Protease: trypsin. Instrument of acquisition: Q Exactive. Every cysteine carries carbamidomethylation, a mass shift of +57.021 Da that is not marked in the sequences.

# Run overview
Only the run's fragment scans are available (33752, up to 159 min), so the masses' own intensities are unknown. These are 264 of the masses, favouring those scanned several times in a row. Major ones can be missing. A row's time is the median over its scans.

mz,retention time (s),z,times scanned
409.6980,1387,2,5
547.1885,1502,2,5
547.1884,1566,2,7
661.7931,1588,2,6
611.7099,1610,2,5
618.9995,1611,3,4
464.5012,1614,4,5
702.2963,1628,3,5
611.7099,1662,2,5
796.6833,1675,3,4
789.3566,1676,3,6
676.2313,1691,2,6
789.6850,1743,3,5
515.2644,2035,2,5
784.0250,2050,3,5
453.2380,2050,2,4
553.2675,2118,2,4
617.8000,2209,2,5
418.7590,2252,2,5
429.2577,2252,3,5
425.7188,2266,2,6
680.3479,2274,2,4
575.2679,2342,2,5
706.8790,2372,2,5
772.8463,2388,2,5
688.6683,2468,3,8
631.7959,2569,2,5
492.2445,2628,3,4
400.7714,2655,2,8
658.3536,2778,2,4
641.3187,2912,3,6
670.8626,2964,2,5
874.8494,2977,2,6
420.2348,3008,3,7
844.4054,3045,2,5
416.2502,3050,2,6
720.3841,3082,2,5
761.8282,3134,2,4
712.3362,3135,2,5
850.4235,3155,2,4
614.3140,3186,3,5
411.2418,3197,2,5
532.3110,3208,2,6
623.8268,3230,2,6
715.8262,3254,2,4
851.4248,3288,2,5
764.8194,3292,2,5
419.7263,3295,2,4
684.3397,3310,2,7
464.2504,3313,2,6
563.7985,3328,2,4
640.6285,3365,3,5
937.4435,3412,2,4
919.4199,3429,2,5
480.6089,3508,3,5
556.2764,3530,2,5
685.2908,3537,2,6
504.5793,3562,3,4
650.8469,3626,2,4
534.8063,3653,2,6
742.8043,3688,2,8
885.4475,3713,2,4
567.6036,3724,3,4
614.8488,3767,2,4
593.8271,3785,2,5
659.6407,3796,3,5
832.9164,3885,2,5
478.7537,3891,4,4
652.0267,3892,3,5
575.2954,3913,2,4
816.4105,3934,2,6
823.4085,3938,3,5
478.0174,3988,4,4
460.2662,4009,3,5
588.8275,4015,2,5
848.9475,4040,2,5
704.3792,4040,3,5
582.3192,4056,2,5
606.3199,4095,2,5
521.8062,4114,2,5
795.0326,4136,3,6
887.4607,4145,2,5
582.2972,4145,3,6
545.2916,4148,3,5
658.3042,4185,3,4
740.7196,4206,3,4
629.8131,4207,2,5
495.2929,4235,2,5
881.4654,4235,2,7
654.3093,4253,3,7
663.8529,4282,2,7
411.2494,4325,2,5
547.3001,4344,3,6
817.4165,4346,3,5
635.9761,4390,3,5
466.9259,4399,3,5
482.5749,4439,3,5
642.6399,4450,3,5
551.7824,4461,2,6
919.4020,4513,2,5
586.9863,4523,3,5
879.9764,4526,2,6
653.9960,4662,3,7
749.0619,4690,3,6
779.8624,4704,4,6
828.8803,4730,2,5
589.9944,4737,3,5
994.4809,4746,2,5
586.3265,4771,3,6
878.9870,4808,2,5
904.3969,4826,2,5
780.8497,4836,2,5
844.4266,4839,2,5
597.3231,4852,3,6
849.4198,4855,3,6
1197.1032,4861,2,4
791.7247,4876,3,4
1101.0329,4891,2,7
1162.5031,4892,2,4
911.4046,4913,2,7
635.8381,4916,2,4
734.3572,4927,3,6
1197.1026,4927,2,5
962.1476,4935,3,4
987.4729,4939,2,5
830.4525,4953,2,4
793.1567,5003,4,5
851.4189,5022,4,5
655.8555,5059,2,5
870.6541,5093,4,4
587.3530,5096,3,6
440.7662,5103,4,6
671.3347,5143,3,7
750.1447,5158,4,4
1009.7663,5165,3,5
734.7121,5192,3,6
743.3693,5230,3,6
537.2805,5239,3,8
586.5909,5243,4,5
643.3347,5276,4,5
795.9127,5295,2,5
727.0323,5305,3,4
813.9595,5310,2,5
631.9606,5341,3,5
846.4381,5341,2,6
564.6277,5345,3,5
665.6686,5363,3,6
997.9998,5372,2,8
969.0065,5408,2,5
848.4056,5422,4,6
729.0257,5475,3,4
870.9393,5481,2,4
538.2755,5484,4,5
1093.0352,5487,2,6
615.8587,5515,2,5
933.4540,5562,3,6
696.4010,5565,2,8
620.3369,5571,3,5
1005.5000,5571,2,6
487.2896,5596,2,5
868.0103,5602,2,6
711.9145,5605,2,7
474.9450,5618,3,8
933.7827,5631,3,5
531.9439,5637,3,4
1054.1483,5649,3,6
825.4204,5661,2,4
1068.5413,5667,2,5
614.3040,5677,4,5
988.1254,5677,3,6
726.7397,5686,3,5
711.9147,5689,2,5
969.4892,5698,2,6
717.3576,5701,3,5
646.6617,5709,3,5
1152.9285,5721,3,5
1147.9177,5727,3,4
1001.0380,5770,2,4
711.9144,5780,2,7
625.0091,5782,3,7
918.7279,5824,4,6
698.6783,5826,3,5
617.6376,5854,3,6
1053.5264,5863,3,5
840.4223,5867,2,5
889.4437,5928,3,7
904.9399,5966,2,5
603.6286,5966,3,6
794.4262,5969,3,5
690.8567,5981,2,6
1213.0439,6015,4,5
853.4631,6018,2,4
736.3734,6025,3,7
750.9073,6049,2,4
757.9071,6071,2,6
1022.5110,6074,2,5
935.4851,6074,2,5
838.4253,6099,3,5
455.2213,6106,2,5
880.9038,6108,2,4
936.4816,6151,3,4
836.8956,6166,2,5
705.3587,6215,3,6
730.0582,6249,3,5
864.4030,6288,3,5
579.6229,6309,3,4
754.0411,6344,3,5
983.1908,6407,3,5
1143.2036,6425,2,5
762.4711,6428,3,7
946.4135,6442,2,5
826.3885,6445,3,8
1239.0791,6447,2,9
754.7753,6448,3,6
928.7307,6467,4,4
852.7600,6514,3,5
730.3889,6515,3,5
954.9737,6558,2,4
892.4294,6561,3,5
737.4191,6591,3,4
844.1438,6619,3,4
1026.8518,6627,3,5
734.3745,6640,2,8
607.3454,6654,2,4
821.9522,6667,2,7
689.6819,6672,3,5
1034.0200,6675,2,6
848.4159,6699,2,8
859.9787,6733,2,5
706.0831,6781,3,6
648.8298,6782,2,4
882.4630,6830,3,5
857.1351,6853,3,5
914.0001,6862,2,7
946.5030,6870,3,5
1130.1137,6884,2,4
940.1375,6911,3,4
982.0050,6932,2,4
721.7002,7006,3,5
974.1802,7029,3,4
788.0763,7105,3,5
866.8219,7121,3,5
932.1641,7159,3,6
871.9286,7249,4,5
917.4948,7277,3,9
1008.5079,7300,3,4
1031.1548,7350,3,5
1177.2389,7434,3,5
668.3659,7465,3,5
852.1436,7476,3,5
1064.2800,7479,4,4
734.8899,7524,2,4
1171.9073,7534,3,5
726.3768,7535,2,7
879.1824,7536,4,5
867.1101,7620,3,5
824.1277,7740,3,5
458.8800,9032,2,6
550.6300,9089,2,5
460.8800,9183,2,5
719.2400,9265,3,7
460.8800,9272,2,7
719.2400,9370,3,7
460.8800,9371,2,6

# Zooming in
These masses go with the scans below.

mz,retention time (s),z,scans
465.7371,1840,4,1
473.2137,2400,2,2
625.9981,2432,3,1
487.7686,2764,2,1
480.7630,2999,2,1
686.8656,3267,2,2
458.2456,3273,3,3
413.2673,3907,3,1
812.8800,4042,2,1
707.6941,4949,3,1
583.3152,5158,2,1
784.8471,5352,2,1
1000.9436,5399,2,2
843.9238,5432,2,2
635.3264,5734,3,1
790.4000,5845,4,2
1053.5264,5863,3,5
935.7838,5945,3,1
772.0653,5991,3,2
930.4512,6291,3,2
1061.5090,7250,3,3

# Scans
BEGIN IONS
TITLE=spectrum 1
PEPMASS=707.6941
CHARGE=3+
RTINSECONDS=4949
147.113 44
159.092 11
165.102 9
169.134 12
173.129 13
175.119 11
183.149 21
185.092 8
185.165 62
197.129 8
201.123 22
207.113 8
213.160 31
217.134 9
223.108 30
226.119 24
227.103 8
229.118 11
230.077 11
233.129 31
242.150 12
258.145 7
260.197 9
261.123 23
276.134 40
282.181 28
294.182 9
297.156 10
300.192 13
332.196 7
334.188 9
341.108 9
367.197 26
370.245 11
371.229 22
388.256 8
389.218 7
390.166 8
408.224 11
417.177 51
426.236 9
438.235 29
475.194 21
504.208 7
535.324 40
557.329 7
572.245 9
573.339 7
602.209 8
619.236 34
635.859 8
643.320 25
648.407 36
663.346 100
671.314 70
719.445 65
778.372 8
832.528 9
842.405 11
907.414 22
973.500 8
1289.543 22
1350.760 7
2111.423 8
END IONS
Match: SYSHPVPYENDIALFQLK 0.99
Annotation:
| m/z | ion |
|---|---|
| 147.113 | y1 |
| 223.108 | a2 |
| 260.197 | y2 |
| 294.182 | internal PVP |
| 332.196 | internal ALF |
| 334.188 | internal HPV |
| 370.245 | y3-H2O |
| 371.229 | y3-NH3 |
| 388.256 | y3 |
| 389.218 | internal LFQ |
| 390.166 | internal PYE |
| 475.194 | b4 |
| 504.208 | internal PYEN |
| 535.324 | y4 |
| 572.245 | b5 |
| 619.236 | internal PYEND |
| 643.320 | a6 |
| 648.407 | y5 |
| 671.314 | b6 |
| 719.445 | y6 |
| 832.528 | y7 |
| 1289.543 | b11 |

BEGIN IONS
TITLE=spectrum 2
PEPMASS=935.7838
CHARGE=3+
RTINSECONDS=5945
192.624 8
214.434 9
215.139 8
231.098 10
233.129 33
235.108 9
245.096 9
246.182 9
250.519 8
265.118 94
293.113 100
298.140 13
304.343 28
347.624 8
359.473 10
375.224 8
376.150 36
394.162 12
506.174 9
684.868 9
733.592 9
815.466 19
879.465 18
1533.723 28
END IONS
Match: YETPYDSFPVRLDLDDPM[Oxidation]FLEVK 0.60
Annotation:
| m/z | ion |
|---|---|
| 231.098 | internal ET |
| 235.108 | internal SF |
| 245.096 | internal PM[Oxidation] |
| 246.182 | y2 |
| 265.118 | a2 |
| 293.113 | b2 |
| 375.224 | y3 |
| 376.150 | b3-H2O |
| 394.162 | b3 |
| 815.466 | y7-CH4SO |
| 879.465 | y7 |

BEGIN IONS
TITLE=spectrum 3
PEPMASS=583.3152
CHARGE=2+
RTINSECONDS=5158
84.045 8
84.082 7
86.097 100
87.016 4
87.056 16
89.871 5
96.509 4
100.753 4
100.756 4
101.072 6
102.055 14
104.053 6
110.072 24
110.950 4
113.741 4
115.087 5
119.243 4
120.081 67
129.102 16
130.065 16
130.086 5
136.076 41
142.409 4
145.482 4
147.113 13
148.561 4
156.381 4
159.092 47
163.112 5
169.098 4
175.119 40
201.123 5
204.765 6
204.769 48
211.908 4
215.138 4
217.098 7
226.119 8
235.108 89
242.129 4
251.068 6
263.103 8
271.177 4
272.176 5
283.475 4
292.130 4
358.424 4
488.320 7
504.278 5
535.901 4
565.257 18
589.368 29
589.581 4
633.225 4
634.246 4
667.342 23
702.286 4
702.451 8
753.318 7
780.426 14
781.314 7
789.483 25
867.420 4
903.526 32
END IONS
Match: DFNSLTSILR 0.99
Annotation:
| m/z | ion |
|---|---|
| 86.097 | imm. L/I |
| 87.056 | imm. N |
| 120.081 | imm. F |
| 175.119 | y1 |
| 201.123 | internal SL |
| 215.138 | internal LT |
| 235.108 | a2 |
| 263.103 | b2 |
| 271.177 | y2-NH3 |
| 488.320 | y4 |
| 589.368 | y5 |
| 702.451 | y6 |
| 789.483 | y7 |
| 903.526 | y8 |

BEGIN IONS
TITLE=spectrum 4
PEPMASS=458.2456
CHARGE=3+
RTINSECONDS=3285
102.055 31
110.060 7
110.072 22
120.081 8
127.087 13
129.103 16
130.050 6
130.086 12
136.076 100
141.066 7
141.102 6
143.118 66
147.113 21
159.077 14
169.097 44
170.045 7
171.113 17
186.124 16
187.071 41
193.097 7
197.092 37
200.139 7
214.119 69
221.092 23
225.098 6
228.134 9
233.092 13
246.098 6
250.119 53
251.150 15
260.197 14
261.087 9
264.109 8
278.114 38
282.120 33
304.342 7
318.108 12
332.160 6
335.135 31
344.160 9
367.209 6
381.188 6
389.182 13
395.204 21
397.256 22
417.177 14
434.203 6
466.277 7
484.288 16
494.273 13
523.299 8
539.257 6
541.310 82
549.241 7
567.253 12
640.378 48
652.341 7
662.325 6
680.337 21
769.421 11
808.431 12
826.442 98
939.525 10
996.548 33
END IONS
Match: VNYGIGEVGSHLK 0.99
Annotation:
| m/z | ion |
|---|---|
| 102.055 | imm. E |
| 110.072 | imm. H |
| 129.103 | y1-H2O |
| 130.086 | y1-NH3 |
| 136.076 | imm. Y |
| 143.118 | internal GI-CO |
| 147.113 | y1 |
| 159.077 | internal GE-CO |
| 171.113 | internal GI |
| 186.124 | a2 |
| 187.071 | internal GE |
| 193.097 | internal YG-CO |
| 197.092 | b2-NH3 |
| 214.119 | b2 |
| 221.092 | internal YG |
| 225.098 | internal SH |
| 228.134 | internal GIG |
| 250.119 | internal NY-CO |
| 251.150 | internal HL |
| 260.197 | y2 |
| 264.109 | internal GSH-H2O |
| 278.114 | internal NY |
| 282.120 | internal GSH |
| 335.135 | internal NYG |
| 381.188 | internal VGSH |
| 395.204 | internal GSHL |
| 397.256 | y3 |
| 417.177 | b4-NH3 |
| 434.203 | b4 |
| 466.277 | y4-H2O |
| 484.288 | y4 |
| 523.299 | y5-H2O |
| 541.310 | y5 |
| 640.378 | y6 |
| 769.421 | y7 |
| 808.431 | y8-H2O |
| 826.442 | y8 |
| 939.525 | y9 |
| 996.548 | y10 |

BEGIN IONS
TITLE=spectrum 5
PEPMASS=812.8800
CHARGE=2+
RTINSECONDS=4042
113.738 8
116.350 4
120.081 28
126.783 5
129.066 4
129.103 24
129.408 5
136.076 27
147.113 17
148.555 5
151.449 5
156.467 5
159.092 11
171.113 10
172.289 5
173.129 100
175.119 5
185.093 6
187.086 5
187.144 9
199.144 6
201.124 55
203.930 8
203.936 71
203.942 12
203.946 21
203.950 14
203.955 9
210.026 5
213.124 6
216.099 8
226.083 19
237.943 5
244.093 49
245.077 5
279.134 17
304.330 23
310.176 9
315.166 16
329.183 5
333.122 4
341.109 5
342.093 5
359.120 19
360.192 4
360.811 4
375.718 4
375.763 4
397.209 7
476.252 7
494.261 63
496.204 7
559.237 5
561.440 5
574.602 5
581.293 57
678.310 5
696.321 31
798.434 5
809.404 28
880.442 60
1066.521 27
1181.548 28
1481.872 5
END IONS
Match: SLNEDWAIDSPSYK 0.99
Annotation:
| m/z | ion |
|---|---|
| 129.103 | y1-H2O |
| 136.076 | imm. Y |
| 147.113 | y1 |
| 159.092 | imm. W |
| 173.129 | a2 |
| 185.093 | internal SP |
| 201.124 | b2 |
| 216.099 | internal NE-CO |
| 226.083 | internal NE-H2O |
| 244.093 | internal NE |
| 245.077 | internal ED |
| 310.176 | y2 |
| 315.166 | b3 |
| 341.109 | internal NED-H2O |
| 359.120 | internal NED |
| 397.209 | y3 |
| 476.252 | y4-H2O |
| 494.261 | y4 |
| 559.237 | b5 |
| 581.293 | y5 |
| 678.310 | y6-H2O |
| 696.321 | y6 |
| 809.404 | y7 |
| 880.442 | y8 |
| 1066.521 | y9 |
| 1181.548 | y10 |

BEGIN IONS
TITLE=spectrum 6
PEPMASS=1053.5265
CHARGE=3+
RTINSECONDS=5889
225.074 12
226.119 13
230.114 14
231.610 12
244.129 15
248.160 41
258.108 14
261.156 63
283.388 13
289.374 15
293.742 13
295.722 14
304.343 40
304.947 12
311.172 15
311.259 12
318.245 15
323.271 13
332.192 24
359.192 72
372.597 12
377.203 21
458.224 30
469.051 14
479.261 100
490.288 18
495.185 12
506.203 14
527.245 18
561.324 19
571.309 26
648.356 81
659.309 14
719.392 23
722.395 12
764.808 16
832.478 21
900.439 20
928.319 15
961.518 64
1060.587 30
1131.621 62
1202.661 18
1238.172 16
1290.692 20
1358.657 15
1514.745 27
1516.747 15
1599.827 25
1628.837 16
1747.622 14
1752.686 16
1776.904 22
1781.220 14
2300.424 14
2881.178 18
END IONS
Match: VTQEISNQISYSTTTSESAAVEIASAIETK 0.90
Annotation:
| m/z | ion |
|---|---|
| 230.114 | internal TQ |
| 248.160 | y2 |
| 258.108 | internal QE |
| 311.172 | b3-H2O |
| 359.192 | y3-H2O |
| 377.203 | y3 |
| 458.224 | b4 |
| 490.288 | y4 |
| 561.324 | y5 |
| 571.309 | b5 |
| 648.356 | y6 |
| 719.392 | y7 |
| 832.478 | y8 |
| 900.439 | b8 |
| 961.518 | y9 |
| 1060.587 | y10 |
| 1131.621 | y11 |
| 1202.661 | y12 |

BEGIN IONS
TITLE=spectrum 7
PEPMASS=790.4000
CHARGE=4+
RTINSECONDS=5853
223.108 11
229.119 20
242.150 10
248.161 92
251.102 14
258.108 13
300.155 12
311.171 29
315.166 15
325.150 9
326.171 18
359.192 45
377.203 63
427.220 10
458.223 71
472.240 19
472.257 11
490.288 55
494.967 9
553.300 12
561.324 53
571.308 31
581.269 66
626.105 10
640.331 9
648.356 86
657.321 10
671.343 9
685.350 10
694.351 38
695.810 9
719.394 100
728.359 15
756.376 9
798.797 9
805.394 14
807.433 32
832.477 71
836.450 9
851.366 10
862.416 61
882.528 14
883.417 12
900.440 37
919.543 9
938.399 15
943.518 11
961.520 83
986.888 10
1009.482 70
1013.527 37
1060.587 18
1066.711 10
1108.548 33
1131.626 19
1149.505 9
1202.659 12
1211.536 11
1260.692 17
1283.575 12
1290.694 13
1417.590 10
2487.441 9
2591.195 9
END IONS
Same neutral mass as scan 6, in a different charge state. Shared peaks include scan 6's y5, y6, y7, y8, y9, y10, y11 and y12.
Match: VTQEISNQISYSTTTSESAAVEIASAIETK 0.90
Annotation:
| m/z | ion |
|---|---|
| 223.108 | internal SY-CO |
| 229.119 | internal VE |
| 242.150 | internal QI |
| 248.161 | y2 |
| 251.102 | internal SY |
| 258.108 | internal QE |
| 300.155 | internal AVE |
| 311.171 | b3-H2O |
| 315.166 | internal ISN |
| 359.192 | y3-H2O |
| 377.203 | y3 |
| 458.223 | b4 |
| 472.240 | internal TQEI |
| 472.257 | y9-H2O²⁺ |
| 490.288 | y4 |
| 553.300 | b5-H2O |
| 561.324 | y5 |
| 571.308 | b5 |
| 640.331 | b6-H2O |
| 648.356 | y6 |
| 719.394 | y7 |
| 832.477 | y8 |
| 883.417 | b8-NH3 |
| 900.440 | b8 |
| 943.518 | y9-H2O |
| 961.520 | y9 |
| 1013.527 | b9 |
| 1060.587 | y10 |
| 1131.626 | y11 |
| 1202.659 | y12 |

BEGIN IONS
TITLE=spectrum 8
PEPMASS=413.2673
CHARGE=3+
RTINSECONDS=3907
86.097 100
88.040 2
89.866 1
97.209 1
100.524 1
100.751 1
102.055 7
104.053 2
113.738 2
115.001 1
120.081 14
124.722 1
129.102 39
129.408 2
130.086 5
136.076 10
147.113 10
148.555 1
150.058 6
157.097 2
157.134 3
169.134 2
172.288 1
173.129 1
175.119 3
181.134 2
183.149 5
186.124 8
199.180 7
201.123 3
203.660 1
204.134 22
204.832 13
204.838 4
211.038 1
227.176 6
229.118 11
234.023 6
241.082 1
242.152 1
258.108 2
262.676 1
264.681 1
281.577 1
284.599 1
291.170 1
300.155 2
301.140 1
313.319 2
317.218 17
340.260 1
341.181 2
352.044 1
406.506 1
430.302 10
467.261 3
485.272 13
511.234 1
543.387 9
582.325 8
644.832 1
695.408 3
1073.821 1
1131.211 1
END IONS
Match: KVQEPILLLGK 0.99
Annotation:
| m/z | ion |
|---|---|
| 86.097 | imm. L/I |
| 102.055 | imm. E |
| 129.102 | y1-H2O |
| 130.086 | y1-NH3 |
| 147.113 | y1 |
| 186.124 | y2-H2O |
| 199.180 | internal IL-CO |
| 204.134 | y2 |
| 227.176 | internal IL |
| 258.108 | internal QE |
| 317.218 | y3 |
| 340.260 | internal ILL |
| 430.302 | y4 |
| 467.261 | b4-H2O |
| 485.272 | b4 |
| 543.387 | y5 |
| 582.325 | b5 |
| 695.408 | b6 |

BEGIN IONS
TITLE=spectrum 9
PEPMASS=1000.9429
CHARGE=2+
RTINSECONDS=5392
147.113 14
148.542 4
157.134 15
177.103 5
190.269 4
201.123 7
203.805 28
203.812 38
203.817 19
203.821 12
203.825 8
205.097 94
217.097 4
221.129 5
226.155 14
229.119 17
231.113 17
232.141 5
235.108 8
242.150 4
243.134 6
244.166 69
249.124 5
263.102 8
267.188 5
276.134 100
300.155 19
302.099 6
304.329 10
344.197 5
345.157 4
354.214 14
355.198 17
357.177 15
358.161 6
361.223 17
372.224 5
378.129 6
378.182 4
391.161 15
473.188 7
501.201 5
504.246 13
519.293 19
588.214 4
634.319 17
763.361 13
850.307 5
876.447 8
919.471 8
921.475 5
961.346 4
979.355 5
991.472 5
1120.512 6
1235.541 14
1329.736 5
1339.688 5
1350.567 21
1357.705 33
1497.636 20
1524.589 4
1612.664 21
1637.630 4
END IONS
Match: FGALN[Deamidated]FDDEDLEDFQPK 0.99
Annotation:
| m/z | ion |
|---|---|
| 147.113 | y1 |
| 177.103 | a2 |
| 201.123 | internal LN[Deamidated]-CO |
| 205.097 | b2 |
| 226.155 | y2-H2O |
| 229.119 | internal LN[Deamidated] |
| 235.108 | internal N[Deamidated]F-CO |
| 242.150 | internal GAL |
| 243.134 | internal LE |
| 244.166 | y2 |
| 263.102 | internal N[Deamidated]F |
| 276.134 | b3 |
| 300.155 | internal ALN[Deamidated] |
| 354.214 | y3-H2O |
| 355.198 | y3-NH3 |
| 357.177 | internal GALN[Deamidated] |
| 358.161 | internal EDL |
| 372.224 | y3 |
| 378.129 | internal N[Deamidated]FD |
| 391.161 | internal DFQ |
| 473.188 | internal DEDL |
| 504.246 | b5 |
| 519.293 | y4 |
| 634.319 | y5 |
| 763.361 | y6 |
| 876.447 | y7 |
| 991.472 | y8 |
| 1120.512 | y9 |
| 1235.541 | y10 |
| 1350.567 | y11 |
| 1497.636 | y12 |
| 1612.664 | y13 |

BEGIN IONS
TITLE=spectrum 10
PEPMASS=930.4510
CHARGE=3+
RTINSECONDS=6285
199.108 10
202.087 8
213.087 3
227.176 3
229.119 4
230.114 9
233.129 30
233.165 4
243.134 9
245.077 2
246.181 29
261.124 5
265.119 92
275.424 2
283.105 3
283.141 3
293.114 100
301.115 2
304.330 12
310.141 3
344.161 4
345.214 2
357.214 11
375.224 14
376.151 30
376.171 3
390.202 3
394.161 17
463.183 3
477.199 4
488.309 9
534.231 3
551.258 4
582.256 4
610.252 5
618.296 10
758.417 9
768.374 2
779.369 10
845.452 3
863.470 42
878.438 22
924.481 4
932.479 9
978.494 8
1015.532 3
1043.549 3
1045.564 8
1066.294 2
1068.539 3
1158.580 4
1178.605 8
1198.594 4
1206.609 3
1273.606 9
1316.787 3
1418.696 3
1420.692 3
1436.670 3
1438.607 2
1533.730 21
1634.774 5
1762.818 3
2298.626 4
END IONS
Match: YETPYDSFPVRLDLDDPMFLEVK 0.90
Annotation:
| m/z | ion |
|---|---|
| 199.108 | internal TP |
| 213.087 | internal DP |
| 229.119 | internal LD |
| 233.129 | internal PY-CO |
| 243.134 | internal LE |
| 246.181 | y2 |
| 261.124 | internal PY |
| 265.119 | a2 |
| 293.114 | b2 |
| 357.214 | y3-H2O |
| 375.224 | y3 |
| 376.151 | b3-H2O |
| 376.171 | internal PMF |
| 390.202 | internal FLE |
| 394.161 | b3 |
| 463.183 | internal PYDS |
| 477.199 | internal TPYD |
| 488.309 | y4 |
| 610.252 | internal PYDSF |
| 618.296 | internal PMFLE |
| 845.452 | y14²⁺ |
| 863.470 | y7 |
| 978.494 | y8 |
| 1068.539 | y18²⁺ |
| 1198.594 | y20²⁺ |
| 1206.609 | y10 |

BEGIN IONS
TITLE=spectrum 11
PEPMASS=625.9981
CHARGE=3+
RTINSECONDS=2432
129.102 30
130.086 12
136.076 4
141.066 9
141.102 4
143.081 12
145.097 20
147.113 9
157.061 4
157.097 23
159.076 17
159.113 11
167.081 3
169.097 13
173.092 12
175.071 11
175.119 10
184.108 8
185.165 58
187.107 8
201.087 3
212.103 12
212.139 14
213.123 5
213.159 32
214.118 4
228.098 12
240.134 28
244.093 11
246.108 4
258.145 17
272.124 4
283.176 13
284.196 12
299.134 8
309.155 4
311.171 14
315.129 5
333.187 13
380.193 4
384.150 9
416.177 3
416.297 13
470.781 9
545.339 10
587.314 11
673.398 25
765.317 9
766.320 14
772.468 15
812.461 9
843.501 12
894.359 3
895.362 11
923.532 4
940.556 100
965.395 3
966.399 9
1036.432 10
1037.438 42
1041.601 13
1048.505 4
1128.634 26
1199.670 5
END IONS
Match: VGTASSSSASTPAVQELRK 0.99
Annotation:
| m/z | ion |
|---|---|
| 129.102 | a2 |
| 130.086 | y1-NH3 |
| 141.066 | internal GT-H2O |
| 141.102 | internal PA-CO |
| 145.097 | internal TA-CO |
| 147.113 | y1 |
| 157.061 | internal SS-H2O |
| 157.097 | b2 |
| 159.076 | internal GT |
| 169.097 | internal PA |
| 173.092 | internal TA |
| 175.071 | internal SS |
| 228.098 | internal ASS-H2O |
| 240.134 | b3-H2O |
| 246.108 | internal ASS |
| 258.145 | b3 |
| 311.171 | b4-H2O |
| 416.297 | y3 |
| 470.781 | y8²⁺ |
| 545.339 | y4 |
| 673.398 | y5 |
| 772.468 | y6 |
| 843.501 | y7 |
| 923.532 | y8-NH3 |
| 940.556 | y8 |
| 1041.601 | y9 |
| 1128.634 | y10 |
| 1199.670 | y11 |

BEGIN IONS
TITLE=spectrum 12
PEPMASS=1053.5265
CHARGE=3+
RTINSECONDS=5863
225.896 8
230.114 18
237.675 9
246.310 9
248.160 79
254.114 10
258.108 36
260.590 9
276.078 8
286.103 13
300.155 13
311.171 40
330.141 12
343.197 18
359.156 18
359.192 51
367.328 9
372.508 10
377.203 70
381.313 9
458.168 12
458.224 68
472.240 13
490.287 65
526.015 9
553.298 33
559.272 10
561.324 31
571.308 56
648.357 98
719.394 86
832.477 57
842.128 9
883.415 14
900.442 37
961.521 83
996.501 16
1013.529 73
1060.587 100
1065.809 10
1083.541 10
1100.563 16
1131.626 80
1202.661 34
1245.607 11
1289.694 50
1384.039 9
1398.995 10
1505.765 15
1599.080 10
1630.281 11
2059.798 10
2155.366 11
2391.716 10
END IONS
Same precursor as scan 6 and at about the same time. Shared peaks include scan 6's y5, y6, y7, y8, y9, y10, y11 and y12.
Match: VTQEISNQISYSTTTSESAAVEIASAIETK 0.99
Annotation:
| m/z | ion |
|---|---|
| 230.114 | internal TQ |
| 248.160 | y2 |
| 258.108 | internal QE |
| 300.155 | internal AVE |
| 311.171 | b3-H2O |
| 330.141 | internal SNQ |
| 343.197 | internal IASA |
| 359.156 | internal TQE |
| 359.192 | y3-H2O |
| 377.203 | y3 |
| 458.224 | b4 |
| 472.240 | internal TQEI |
| 490.287 | y4 |
| 553.298 | b5-H2O |
| 561.324 | y5 |
| 571.308 | b5 |
| 648.357 | y6 |
| 719.394 | y7 |
| 832.477 | y8 |
| 883.415 | b8-NH3 |
| 900.442 | b8 |
| 961.521 | y9 |
| 996.501 | b9-NH3 |
| 1013.529 | b9 |
| 1060.587 | y10 |
| 1083.541 | b10-NH3 |
| 1100.563 | b10 |
| 1131.626 | y11 |
| 1202.661 | y12 |
| 1245.607 | b11-H2O |
| 1289.694 | y13 |
| 1505.765 | y15 |

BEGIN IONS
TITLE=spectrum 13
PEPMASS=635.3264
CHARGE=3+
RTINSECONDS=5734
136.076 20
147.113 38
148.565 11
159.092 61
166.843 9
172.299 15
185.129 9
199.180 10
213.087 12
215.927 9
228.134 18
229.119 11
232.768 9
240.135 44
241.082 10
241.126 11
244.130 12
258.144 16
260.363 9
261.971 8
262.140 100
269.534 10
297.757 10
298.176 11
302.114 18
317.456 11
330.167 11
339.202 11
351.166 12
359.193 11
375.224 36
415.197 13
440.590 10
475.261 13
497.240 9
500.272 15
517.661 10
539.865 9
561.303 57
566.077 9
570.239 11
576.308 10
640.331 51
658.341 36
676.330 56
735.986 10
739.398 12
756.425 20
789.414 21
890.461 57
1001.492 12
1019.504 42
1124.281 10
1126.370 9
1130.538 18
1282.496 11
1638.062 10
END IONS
Match: EKIESAVQETLDWLDK 0.99
Annotation:
| m/z | ion |
|---|---|
| 147.113 | y1 |
| 159.092 | imm. W |
| 228.134 | internal VQ |
| 229.119 | internal LD |
| 240.135 | b2-H2O |
| 244.130 | y2-H2O |
| 258.144 | b2 |
| 262.140 | y2 |
| 302.114 | internal DW |
| 330.167 | internal IES |
| 375.224 | y3 |
| 415.197 | internal LDW |
| 500.272 | b4 |
| 561.303 | y4 |
| 640.331 | b6-H2O |
| 658.341 | b6 |
| 676.330 | y5 |
| 739.398 | b7-H2O |
| 789.414 | y6 |
| 890.461 | y7 |
| 1001.492 | y8-H2O |
| 1019.504 | y8 |
| 1130.538 | y9-NH3 |

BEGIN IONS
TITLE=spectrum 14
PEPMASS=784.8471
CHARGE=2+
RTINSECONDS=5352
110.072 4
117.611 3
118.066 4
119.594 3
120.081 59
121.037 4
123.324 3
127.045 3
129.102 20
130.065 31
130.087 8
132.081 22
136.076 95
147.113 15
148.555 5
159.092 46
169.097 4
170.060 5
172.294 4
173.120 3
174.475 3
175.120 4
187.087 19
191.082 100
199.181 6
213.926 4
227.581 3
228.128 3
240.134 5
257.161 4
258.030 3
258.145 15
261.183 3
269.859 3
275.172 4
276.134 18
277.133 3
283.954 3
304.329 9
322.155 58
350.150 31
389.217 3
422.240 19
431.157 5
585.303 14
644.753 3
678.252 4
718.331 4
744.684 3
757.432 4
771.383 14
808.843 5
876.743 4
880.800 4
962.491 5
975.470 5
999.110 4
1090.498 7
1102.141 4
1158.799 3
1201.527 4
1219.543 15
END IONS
Match: YWEDGFWYFQK 0.99
Annotation:
| m/z | ion |
|---|---|
| 120.081 | imm. F |
| 129.102 | y1-H2O |
| 130.087 | y1-NH3 |
| 136.076 | imm. Y |
| 147.113 | y1 |
| 159.092 | imm. W |
| 257.161 | y2-H2O |
| 258.145 | y2-NH3 |
| 275.172 | y2 |
| 276.134 | internal FQ |
| 322.155 | a2 |
| 350.150 | b2 |
| 422.240 | y3 |
| 431.157 | internal WED |
| 585.303 | y4 |
| 771.383 | y5 |
| 975.470 | y7 |
| 1090.498 | y8 |
| 1201.527 | y9-H2O |
| 1219.543 | y9 |

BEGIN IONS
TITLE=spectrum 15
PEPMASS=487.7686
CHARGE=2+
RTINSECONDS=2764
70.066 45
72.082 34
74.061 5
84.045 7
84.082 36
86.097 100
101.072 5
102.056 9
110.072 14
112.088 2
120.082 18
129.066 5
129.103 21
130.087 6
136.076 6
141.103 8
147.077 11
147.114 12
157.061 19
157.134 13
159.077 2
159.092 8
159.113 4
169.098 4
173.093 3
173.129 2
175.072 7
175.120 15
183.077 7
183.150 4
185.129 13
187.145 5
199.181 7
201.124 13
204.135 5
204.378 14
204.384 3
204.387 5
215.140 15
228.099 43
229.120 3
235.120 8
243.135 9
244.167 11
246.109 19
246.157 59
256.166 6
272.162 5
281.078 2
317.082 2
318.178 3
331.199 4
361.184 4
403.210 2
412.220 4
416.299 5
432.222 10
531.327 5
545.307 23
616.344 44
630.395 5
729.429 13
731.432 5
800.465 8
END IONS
Match: SSALAIADAR 0.99
Annotation:
| m/z | ion |
|---|---|
| 86.097 | imm. L/I |
| 112.088 | imm. R-NH3 |
| 147.077 | a2 |
| 157.061 | b2-H2O |
| 157.134 | internal AL-CO |
| 159.077 | internal SA |
| 175.072 | b2 |
| 175.120 | y1 |
| 185.129 | internal AL |
| 228.099 | b3-H2O |
| 246.109 | b3 |
| 246.157 | y2 |
| 256.166 | internal ALA |
| 272.162 | internal SAL |
| 361.184 | y3 |
| 412.220 | b5-H2O |
| 432.222 | y4 |
| 545.307 | y5 |
| 616.344 | y6 |
| 729.429 | y7 |
| 800.465 | y8 |

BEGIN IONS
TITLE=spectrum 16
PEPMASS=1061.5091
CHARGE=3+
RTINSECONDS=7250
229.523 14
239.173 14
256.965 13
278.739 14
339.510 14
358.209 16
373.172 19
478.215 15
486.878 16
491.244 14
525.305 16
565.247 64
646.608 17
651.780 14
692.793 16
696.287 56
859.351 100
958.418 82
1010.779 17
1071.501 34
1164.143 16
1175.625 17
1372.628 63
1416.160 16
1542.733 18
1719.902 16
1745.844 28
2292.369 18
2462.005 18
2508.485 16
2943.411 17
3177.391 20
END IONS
Match: TKQEIFDEFSNVTTGLSDVIVYMSSEDK 0.90
Annotation:
| m/z | ion |
|---|---|
| 358.209 | b3 |
| 373.172 | y3-H2O |
| 478.215 | y4 |
| 565.247 | y5 |
| 696.287 | y6 |
| 859.351 | y7 |
| 958.418 | y8 |
| 1071.501 | y9 |
| 1372.628 | y12 |
| 1542.733 | y14 |

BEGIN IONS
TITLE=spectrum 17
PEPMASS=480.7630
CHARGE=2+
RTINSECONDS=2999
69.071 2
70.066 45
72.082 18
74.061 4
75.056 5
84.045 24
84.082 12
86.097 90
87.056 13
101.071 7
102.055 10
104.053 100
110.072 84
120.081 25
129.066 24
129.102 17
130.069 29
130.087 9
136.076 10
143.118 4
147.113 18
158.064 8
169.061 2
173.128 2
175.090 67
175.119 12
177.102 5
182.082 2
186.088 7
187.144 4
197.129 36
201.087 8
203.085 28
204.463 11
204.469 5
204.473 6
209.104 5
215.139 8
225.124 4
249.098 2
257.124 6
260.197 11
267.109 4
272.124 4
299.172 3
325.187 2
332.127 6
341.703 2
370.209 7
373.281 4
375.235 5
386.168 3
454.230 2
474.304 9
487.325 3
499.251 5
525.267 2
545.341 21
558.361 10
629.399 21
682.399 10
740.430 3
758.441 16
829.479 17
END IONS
Match: MAEAANILK 0.99
Annotation:
| m/z | ion |
|---|---|
| 84.045 | imm. E-H2O |
| 84.082 | imm. K-NH3 |
| 86.097 | imm. L/I |
| 87.056 | imm. N |
| 102.055 | imm. E |
| 104.053 | imm. M |
| 129.102 | y1-H2O |
| 130.087 | y1-NH3 |
| 147.113 | y1 |
| 175.090 | a2 |
| 186.088 | internal AN |
| 201.087 | internal AE |
| 203.085 | b2 |
| 257.124 | internal AAN |
| 260.197 | y2 |
| 272.124 | internal AEA |
| 299.172 | internal ANI |
| 332.127 | b3 |
| 370.209 | internal AANI |
| 373.281 | y3 |
| 386.168 | internal EAAN |
| 487.325 | y4 |
| 558.361 | y5 |
| 629.399 | y6 |
| 740.430 | y7-H2O |
| 758.441 | y7 |
| 829.479 | y8 |

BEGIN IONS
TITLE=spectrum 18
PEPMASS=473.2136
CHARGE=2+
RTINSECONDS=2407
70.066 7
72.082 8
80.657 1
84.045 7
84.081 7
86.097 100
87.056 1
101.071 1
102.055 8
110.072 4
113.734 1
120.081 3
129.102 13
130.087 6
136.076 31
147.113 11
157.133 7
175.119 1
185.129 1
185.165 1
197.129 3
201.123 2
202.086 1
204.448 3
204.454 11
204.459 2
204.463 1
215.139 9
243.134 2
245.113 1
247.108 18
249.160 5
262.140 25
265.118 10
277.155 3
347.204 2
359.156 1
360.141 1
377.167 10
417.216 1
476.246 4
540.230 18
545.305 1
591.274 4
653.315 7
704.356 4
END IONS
Match: EYLYDDK 0.99
Annotation:
| m/z | ion |
|---|---|
| 84.045 | imm. E-H2O |
| 84.081 | imm. K-NH3 |
| 86.097 | imm. L/I |
| 102.055 | a1 |
| 129.102 | y1-H2O |
| 130.087 | y1-NH3 |
| 136.076 | imm. Y |
| 147.113 | y1 |
| 245.113 | y2-NH3 |
| 249.160 | internal YL-CO |
| 262.140 | y2 |
| 265.118 | a2 |
| 277.155 | internal YL |
| 359.156 | y3-H2O |
| 360.141 | y3-NH3 |
| 377.167 | y3 |
| 540.230 | y4 |
| 653.315 | y5 |

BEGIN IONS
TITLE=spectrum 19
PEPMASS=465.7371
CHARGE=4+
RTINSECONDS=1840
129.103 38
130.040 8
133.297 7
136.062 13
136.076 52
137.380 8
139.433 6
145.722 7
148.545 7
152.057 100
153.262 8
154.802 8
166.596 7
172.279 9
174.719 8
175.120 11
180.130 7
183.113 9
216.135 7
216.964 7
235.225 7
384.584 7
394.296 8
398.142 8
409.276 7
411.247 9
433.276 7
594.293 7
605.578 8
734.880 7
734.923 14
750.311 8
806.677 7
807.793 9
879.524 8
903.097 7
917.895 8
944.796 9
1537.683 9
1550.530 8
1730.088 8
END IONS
Match: no peptide assigned

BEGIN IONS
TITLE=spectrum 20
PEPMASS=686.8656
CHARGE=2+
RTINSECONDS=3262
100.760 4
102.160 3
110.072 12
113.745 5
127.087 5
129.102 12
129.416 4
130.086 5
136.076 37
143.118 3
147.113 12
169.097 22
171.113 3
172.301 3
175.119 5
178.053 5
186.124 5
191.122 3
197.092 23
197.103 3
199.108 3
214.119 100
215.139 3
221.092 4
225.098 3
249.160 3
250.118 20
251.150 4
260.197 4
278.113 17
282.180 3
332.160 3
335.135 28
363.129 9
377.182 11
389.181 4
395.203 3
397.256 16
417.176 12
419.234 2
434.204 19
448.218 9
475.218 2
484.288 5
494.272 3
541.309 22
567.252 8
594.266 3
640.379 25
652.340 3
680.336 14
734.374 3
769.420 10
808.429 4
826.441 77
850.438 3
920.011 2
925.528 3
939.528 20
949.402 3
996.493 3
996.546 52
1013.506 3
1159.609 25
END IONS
The same neutral mass as scan 4, in a different charge state and at about the same time. Shared peaks include scan 4's y3, y4, y5, y6, y7, y8, y9 and y10.
Match: VNYGIGEVGSHLK 0.99
Annotation:
| m/z | ion |
|---|---|
| 110.072 | imm. H |
| 129.102 | y1-H2O |
| 130.086 | y1-NH3 |
| 136.076 | imm. Y |
| 143.118 | internal GI-CO |
| 147.113 | y1 |
| 171.113 | internal GI |
| 186.124 | a2 |
| 197.092 | b2-NH3 |
| 197.103 | internal SH-CO |
| 214.119 | b2 |
| 221.092 | internal YG |
| 225.098 | internal SH |
| 250.118 | internal NY-CO |
| 251.150 | internal HL |
| 260.197 | y2 |
| 278.113 | internal NY |
| 335.135 | internal NYG |
| 377.182 | b3 |
| 395.203 | internal GSHL |
| 397.256 | y3 |
| 417.176 | b4-NH3 |
| 434.204 | b4 |
| 448.218 | internal NYGI |
| 484.288 | y4 |
| 541.309 | y5 |
| 640.379 | y6 |
| 769.420 | y7 |
| 808.429 | y8-H2O |
| 826.441 | y8 |
| 939.528 | y9 |
| 996.546 | y10 |
| 1159.609 | y11 |

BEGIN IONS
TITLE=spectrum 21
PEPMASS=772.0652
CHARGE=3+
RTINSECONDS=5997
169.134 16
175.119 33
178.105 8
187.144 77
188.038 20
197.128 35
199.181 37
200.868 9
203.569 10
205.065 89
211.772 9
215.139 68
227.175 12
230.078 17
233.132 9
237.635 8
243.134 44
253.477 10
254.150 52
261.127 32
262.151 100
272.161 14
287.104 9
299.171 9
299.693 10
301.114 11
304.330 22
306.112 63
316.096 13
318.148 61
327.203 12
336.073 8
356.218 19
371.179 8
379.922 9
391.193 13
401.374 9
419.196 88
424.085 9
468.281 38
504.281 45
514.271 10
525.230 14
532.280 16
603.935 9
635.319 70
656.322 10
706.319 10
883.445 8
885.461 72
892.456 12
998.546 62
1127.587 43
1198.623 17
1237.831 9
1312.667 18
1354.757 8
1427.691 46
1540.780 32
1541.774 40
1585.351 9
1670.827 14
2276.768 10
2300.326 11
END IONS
Match: ITGM[Oxidation]LLEIDNAELLHMLESR 0.99
Annotation:
| m/z | ion |
|---|---|
| 175.119 | y1 |
| 187.144 | a2 |
| 197.128 | b2-H2O |
| 199.181 | internal LL-CO |
| 205.065 | internal GM[Oxidation] |
| 215.139 | b2 |
| 227.175 | internal LL |
| 230.078 | internal DN |
| 233.132 | internal M[Oxidation]L-CO |
| 243.134 | internal LE |
| 254.150 | b3-H2O |
| 261.127 | internal M[Oxidation]L |
| 262.151 | y2 |
| 272.161 | b3 |
| 301.114 | internal DNA |
| 306.112 | internal TGM[Oxidation] |
| 318.148 | internal GM[Oxidation]L |
| 356.218 | internal LLE |
| 391.193 | y3 |
| 419.196 | b4 |
| 468.281 | b5-CH4SO |
| 504.281 | y4 |
| 514.271 | b5-H2O |
| 532.280 | b5 |
| 635.319 | y5 |
| 883.445 | y15-NH3²⁺ |
| 885.461 | y7 |
| 998.546 | y8 |
| 1127.587 | y9 |
| 1198.623 | y10 |
| 1312.667 | y11 |
| 1427.691 | y12 |
| 1540.780 | y13 |
| 1541.774 | y13+i |

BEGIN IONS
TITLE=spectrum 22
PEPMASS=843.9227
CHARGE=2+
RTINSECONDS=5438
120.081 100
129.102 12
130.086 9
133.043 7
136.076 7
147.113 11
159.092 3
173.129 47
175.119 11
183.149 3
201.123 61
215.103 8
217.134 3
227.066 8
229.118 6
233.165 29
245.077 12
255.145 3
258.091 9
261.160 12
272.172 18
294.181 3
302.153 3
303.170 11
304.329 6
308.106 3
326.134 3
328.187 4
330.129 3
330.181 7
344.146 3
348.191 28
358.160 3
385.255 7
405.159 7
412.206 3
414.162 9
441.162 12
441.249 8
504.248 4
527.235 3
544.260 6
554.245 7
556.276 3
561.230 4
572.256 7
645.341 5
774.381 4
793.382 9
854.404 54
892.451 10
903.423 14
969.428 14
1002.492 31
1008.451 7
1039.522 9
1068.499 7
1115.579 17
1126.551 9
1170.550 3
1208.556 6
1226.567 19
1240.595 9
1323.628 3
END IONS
Match: EDVDLIVEEMEIPR 0.90
Annotation:
| m/z | ion |
|---|---|
| 175.119 | y1 |
| 227.066 | b2-H2O |
| 245.077 | b2 |
| 255.145 | y2-NH3 |
| 272.172 | y2 |
| 326.134 | b3-H2O |
| 328.187 | internal VDL |
| 330.129 | internal DVD |
| 344.146 | b3 |
| 358.160 | internal VEE |
| 385.255 | y3 |
| 441.162 | b4-H2O |
| 544.260 | a5 |
| 554.245 | b5-H2O |
| 572.256 | b5 |
| 645.341 | y5 |
| 774.381 | y6 |
| 903.423 | y7 |
| 1002.492 | y8 |
| 1115.579 | y9 |

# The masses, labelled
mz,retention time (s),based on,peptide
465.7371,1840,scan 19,not assigned
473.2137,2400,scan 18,EYLYDDK
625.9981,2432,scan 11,VGTASSSSASTPAVQELRK
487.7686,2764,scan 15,SSALAIADAR
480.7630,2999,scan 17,MAEAANILK
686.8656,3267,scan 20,VNYGIGEVGSHLK
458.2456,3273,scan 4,VNYGIGEVGSHLK
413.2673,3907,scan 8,KVQEPILLLGK
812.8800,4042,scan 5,SLNEDWAIDSPSYK
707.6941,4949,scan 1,SYSHPVPYENDIALFQLK
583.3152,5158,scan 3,DFNSLTSILR
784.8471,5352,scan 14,YWEDGFWYFQK
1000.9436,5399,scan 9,FGALN[Deamidated]FDDEDLEDFQPK
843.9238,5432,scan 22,EDVDLIVEEMEIPR
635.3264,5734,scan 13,EKIESAVQETLDWLDK
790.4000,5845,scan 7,VTQEISNQISYSTTTSESAAVEIASAIETK
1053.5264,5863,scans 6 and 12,VTQEISNQISYSTTTSESAAVEIASAIETK
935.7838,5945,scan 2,YETPYDSFPVRLDLDDPM[Oxidation]FLEVK (uncertain)
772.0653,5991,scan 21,ITGM[Oxidation]LLEIDNAELLHMLESR
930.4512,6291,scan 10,YETPYDSFPVRLDLDDPMFLEVK
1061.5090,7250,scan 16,TKQEIFDEFSNVTTGLSDVIVYMSSEDK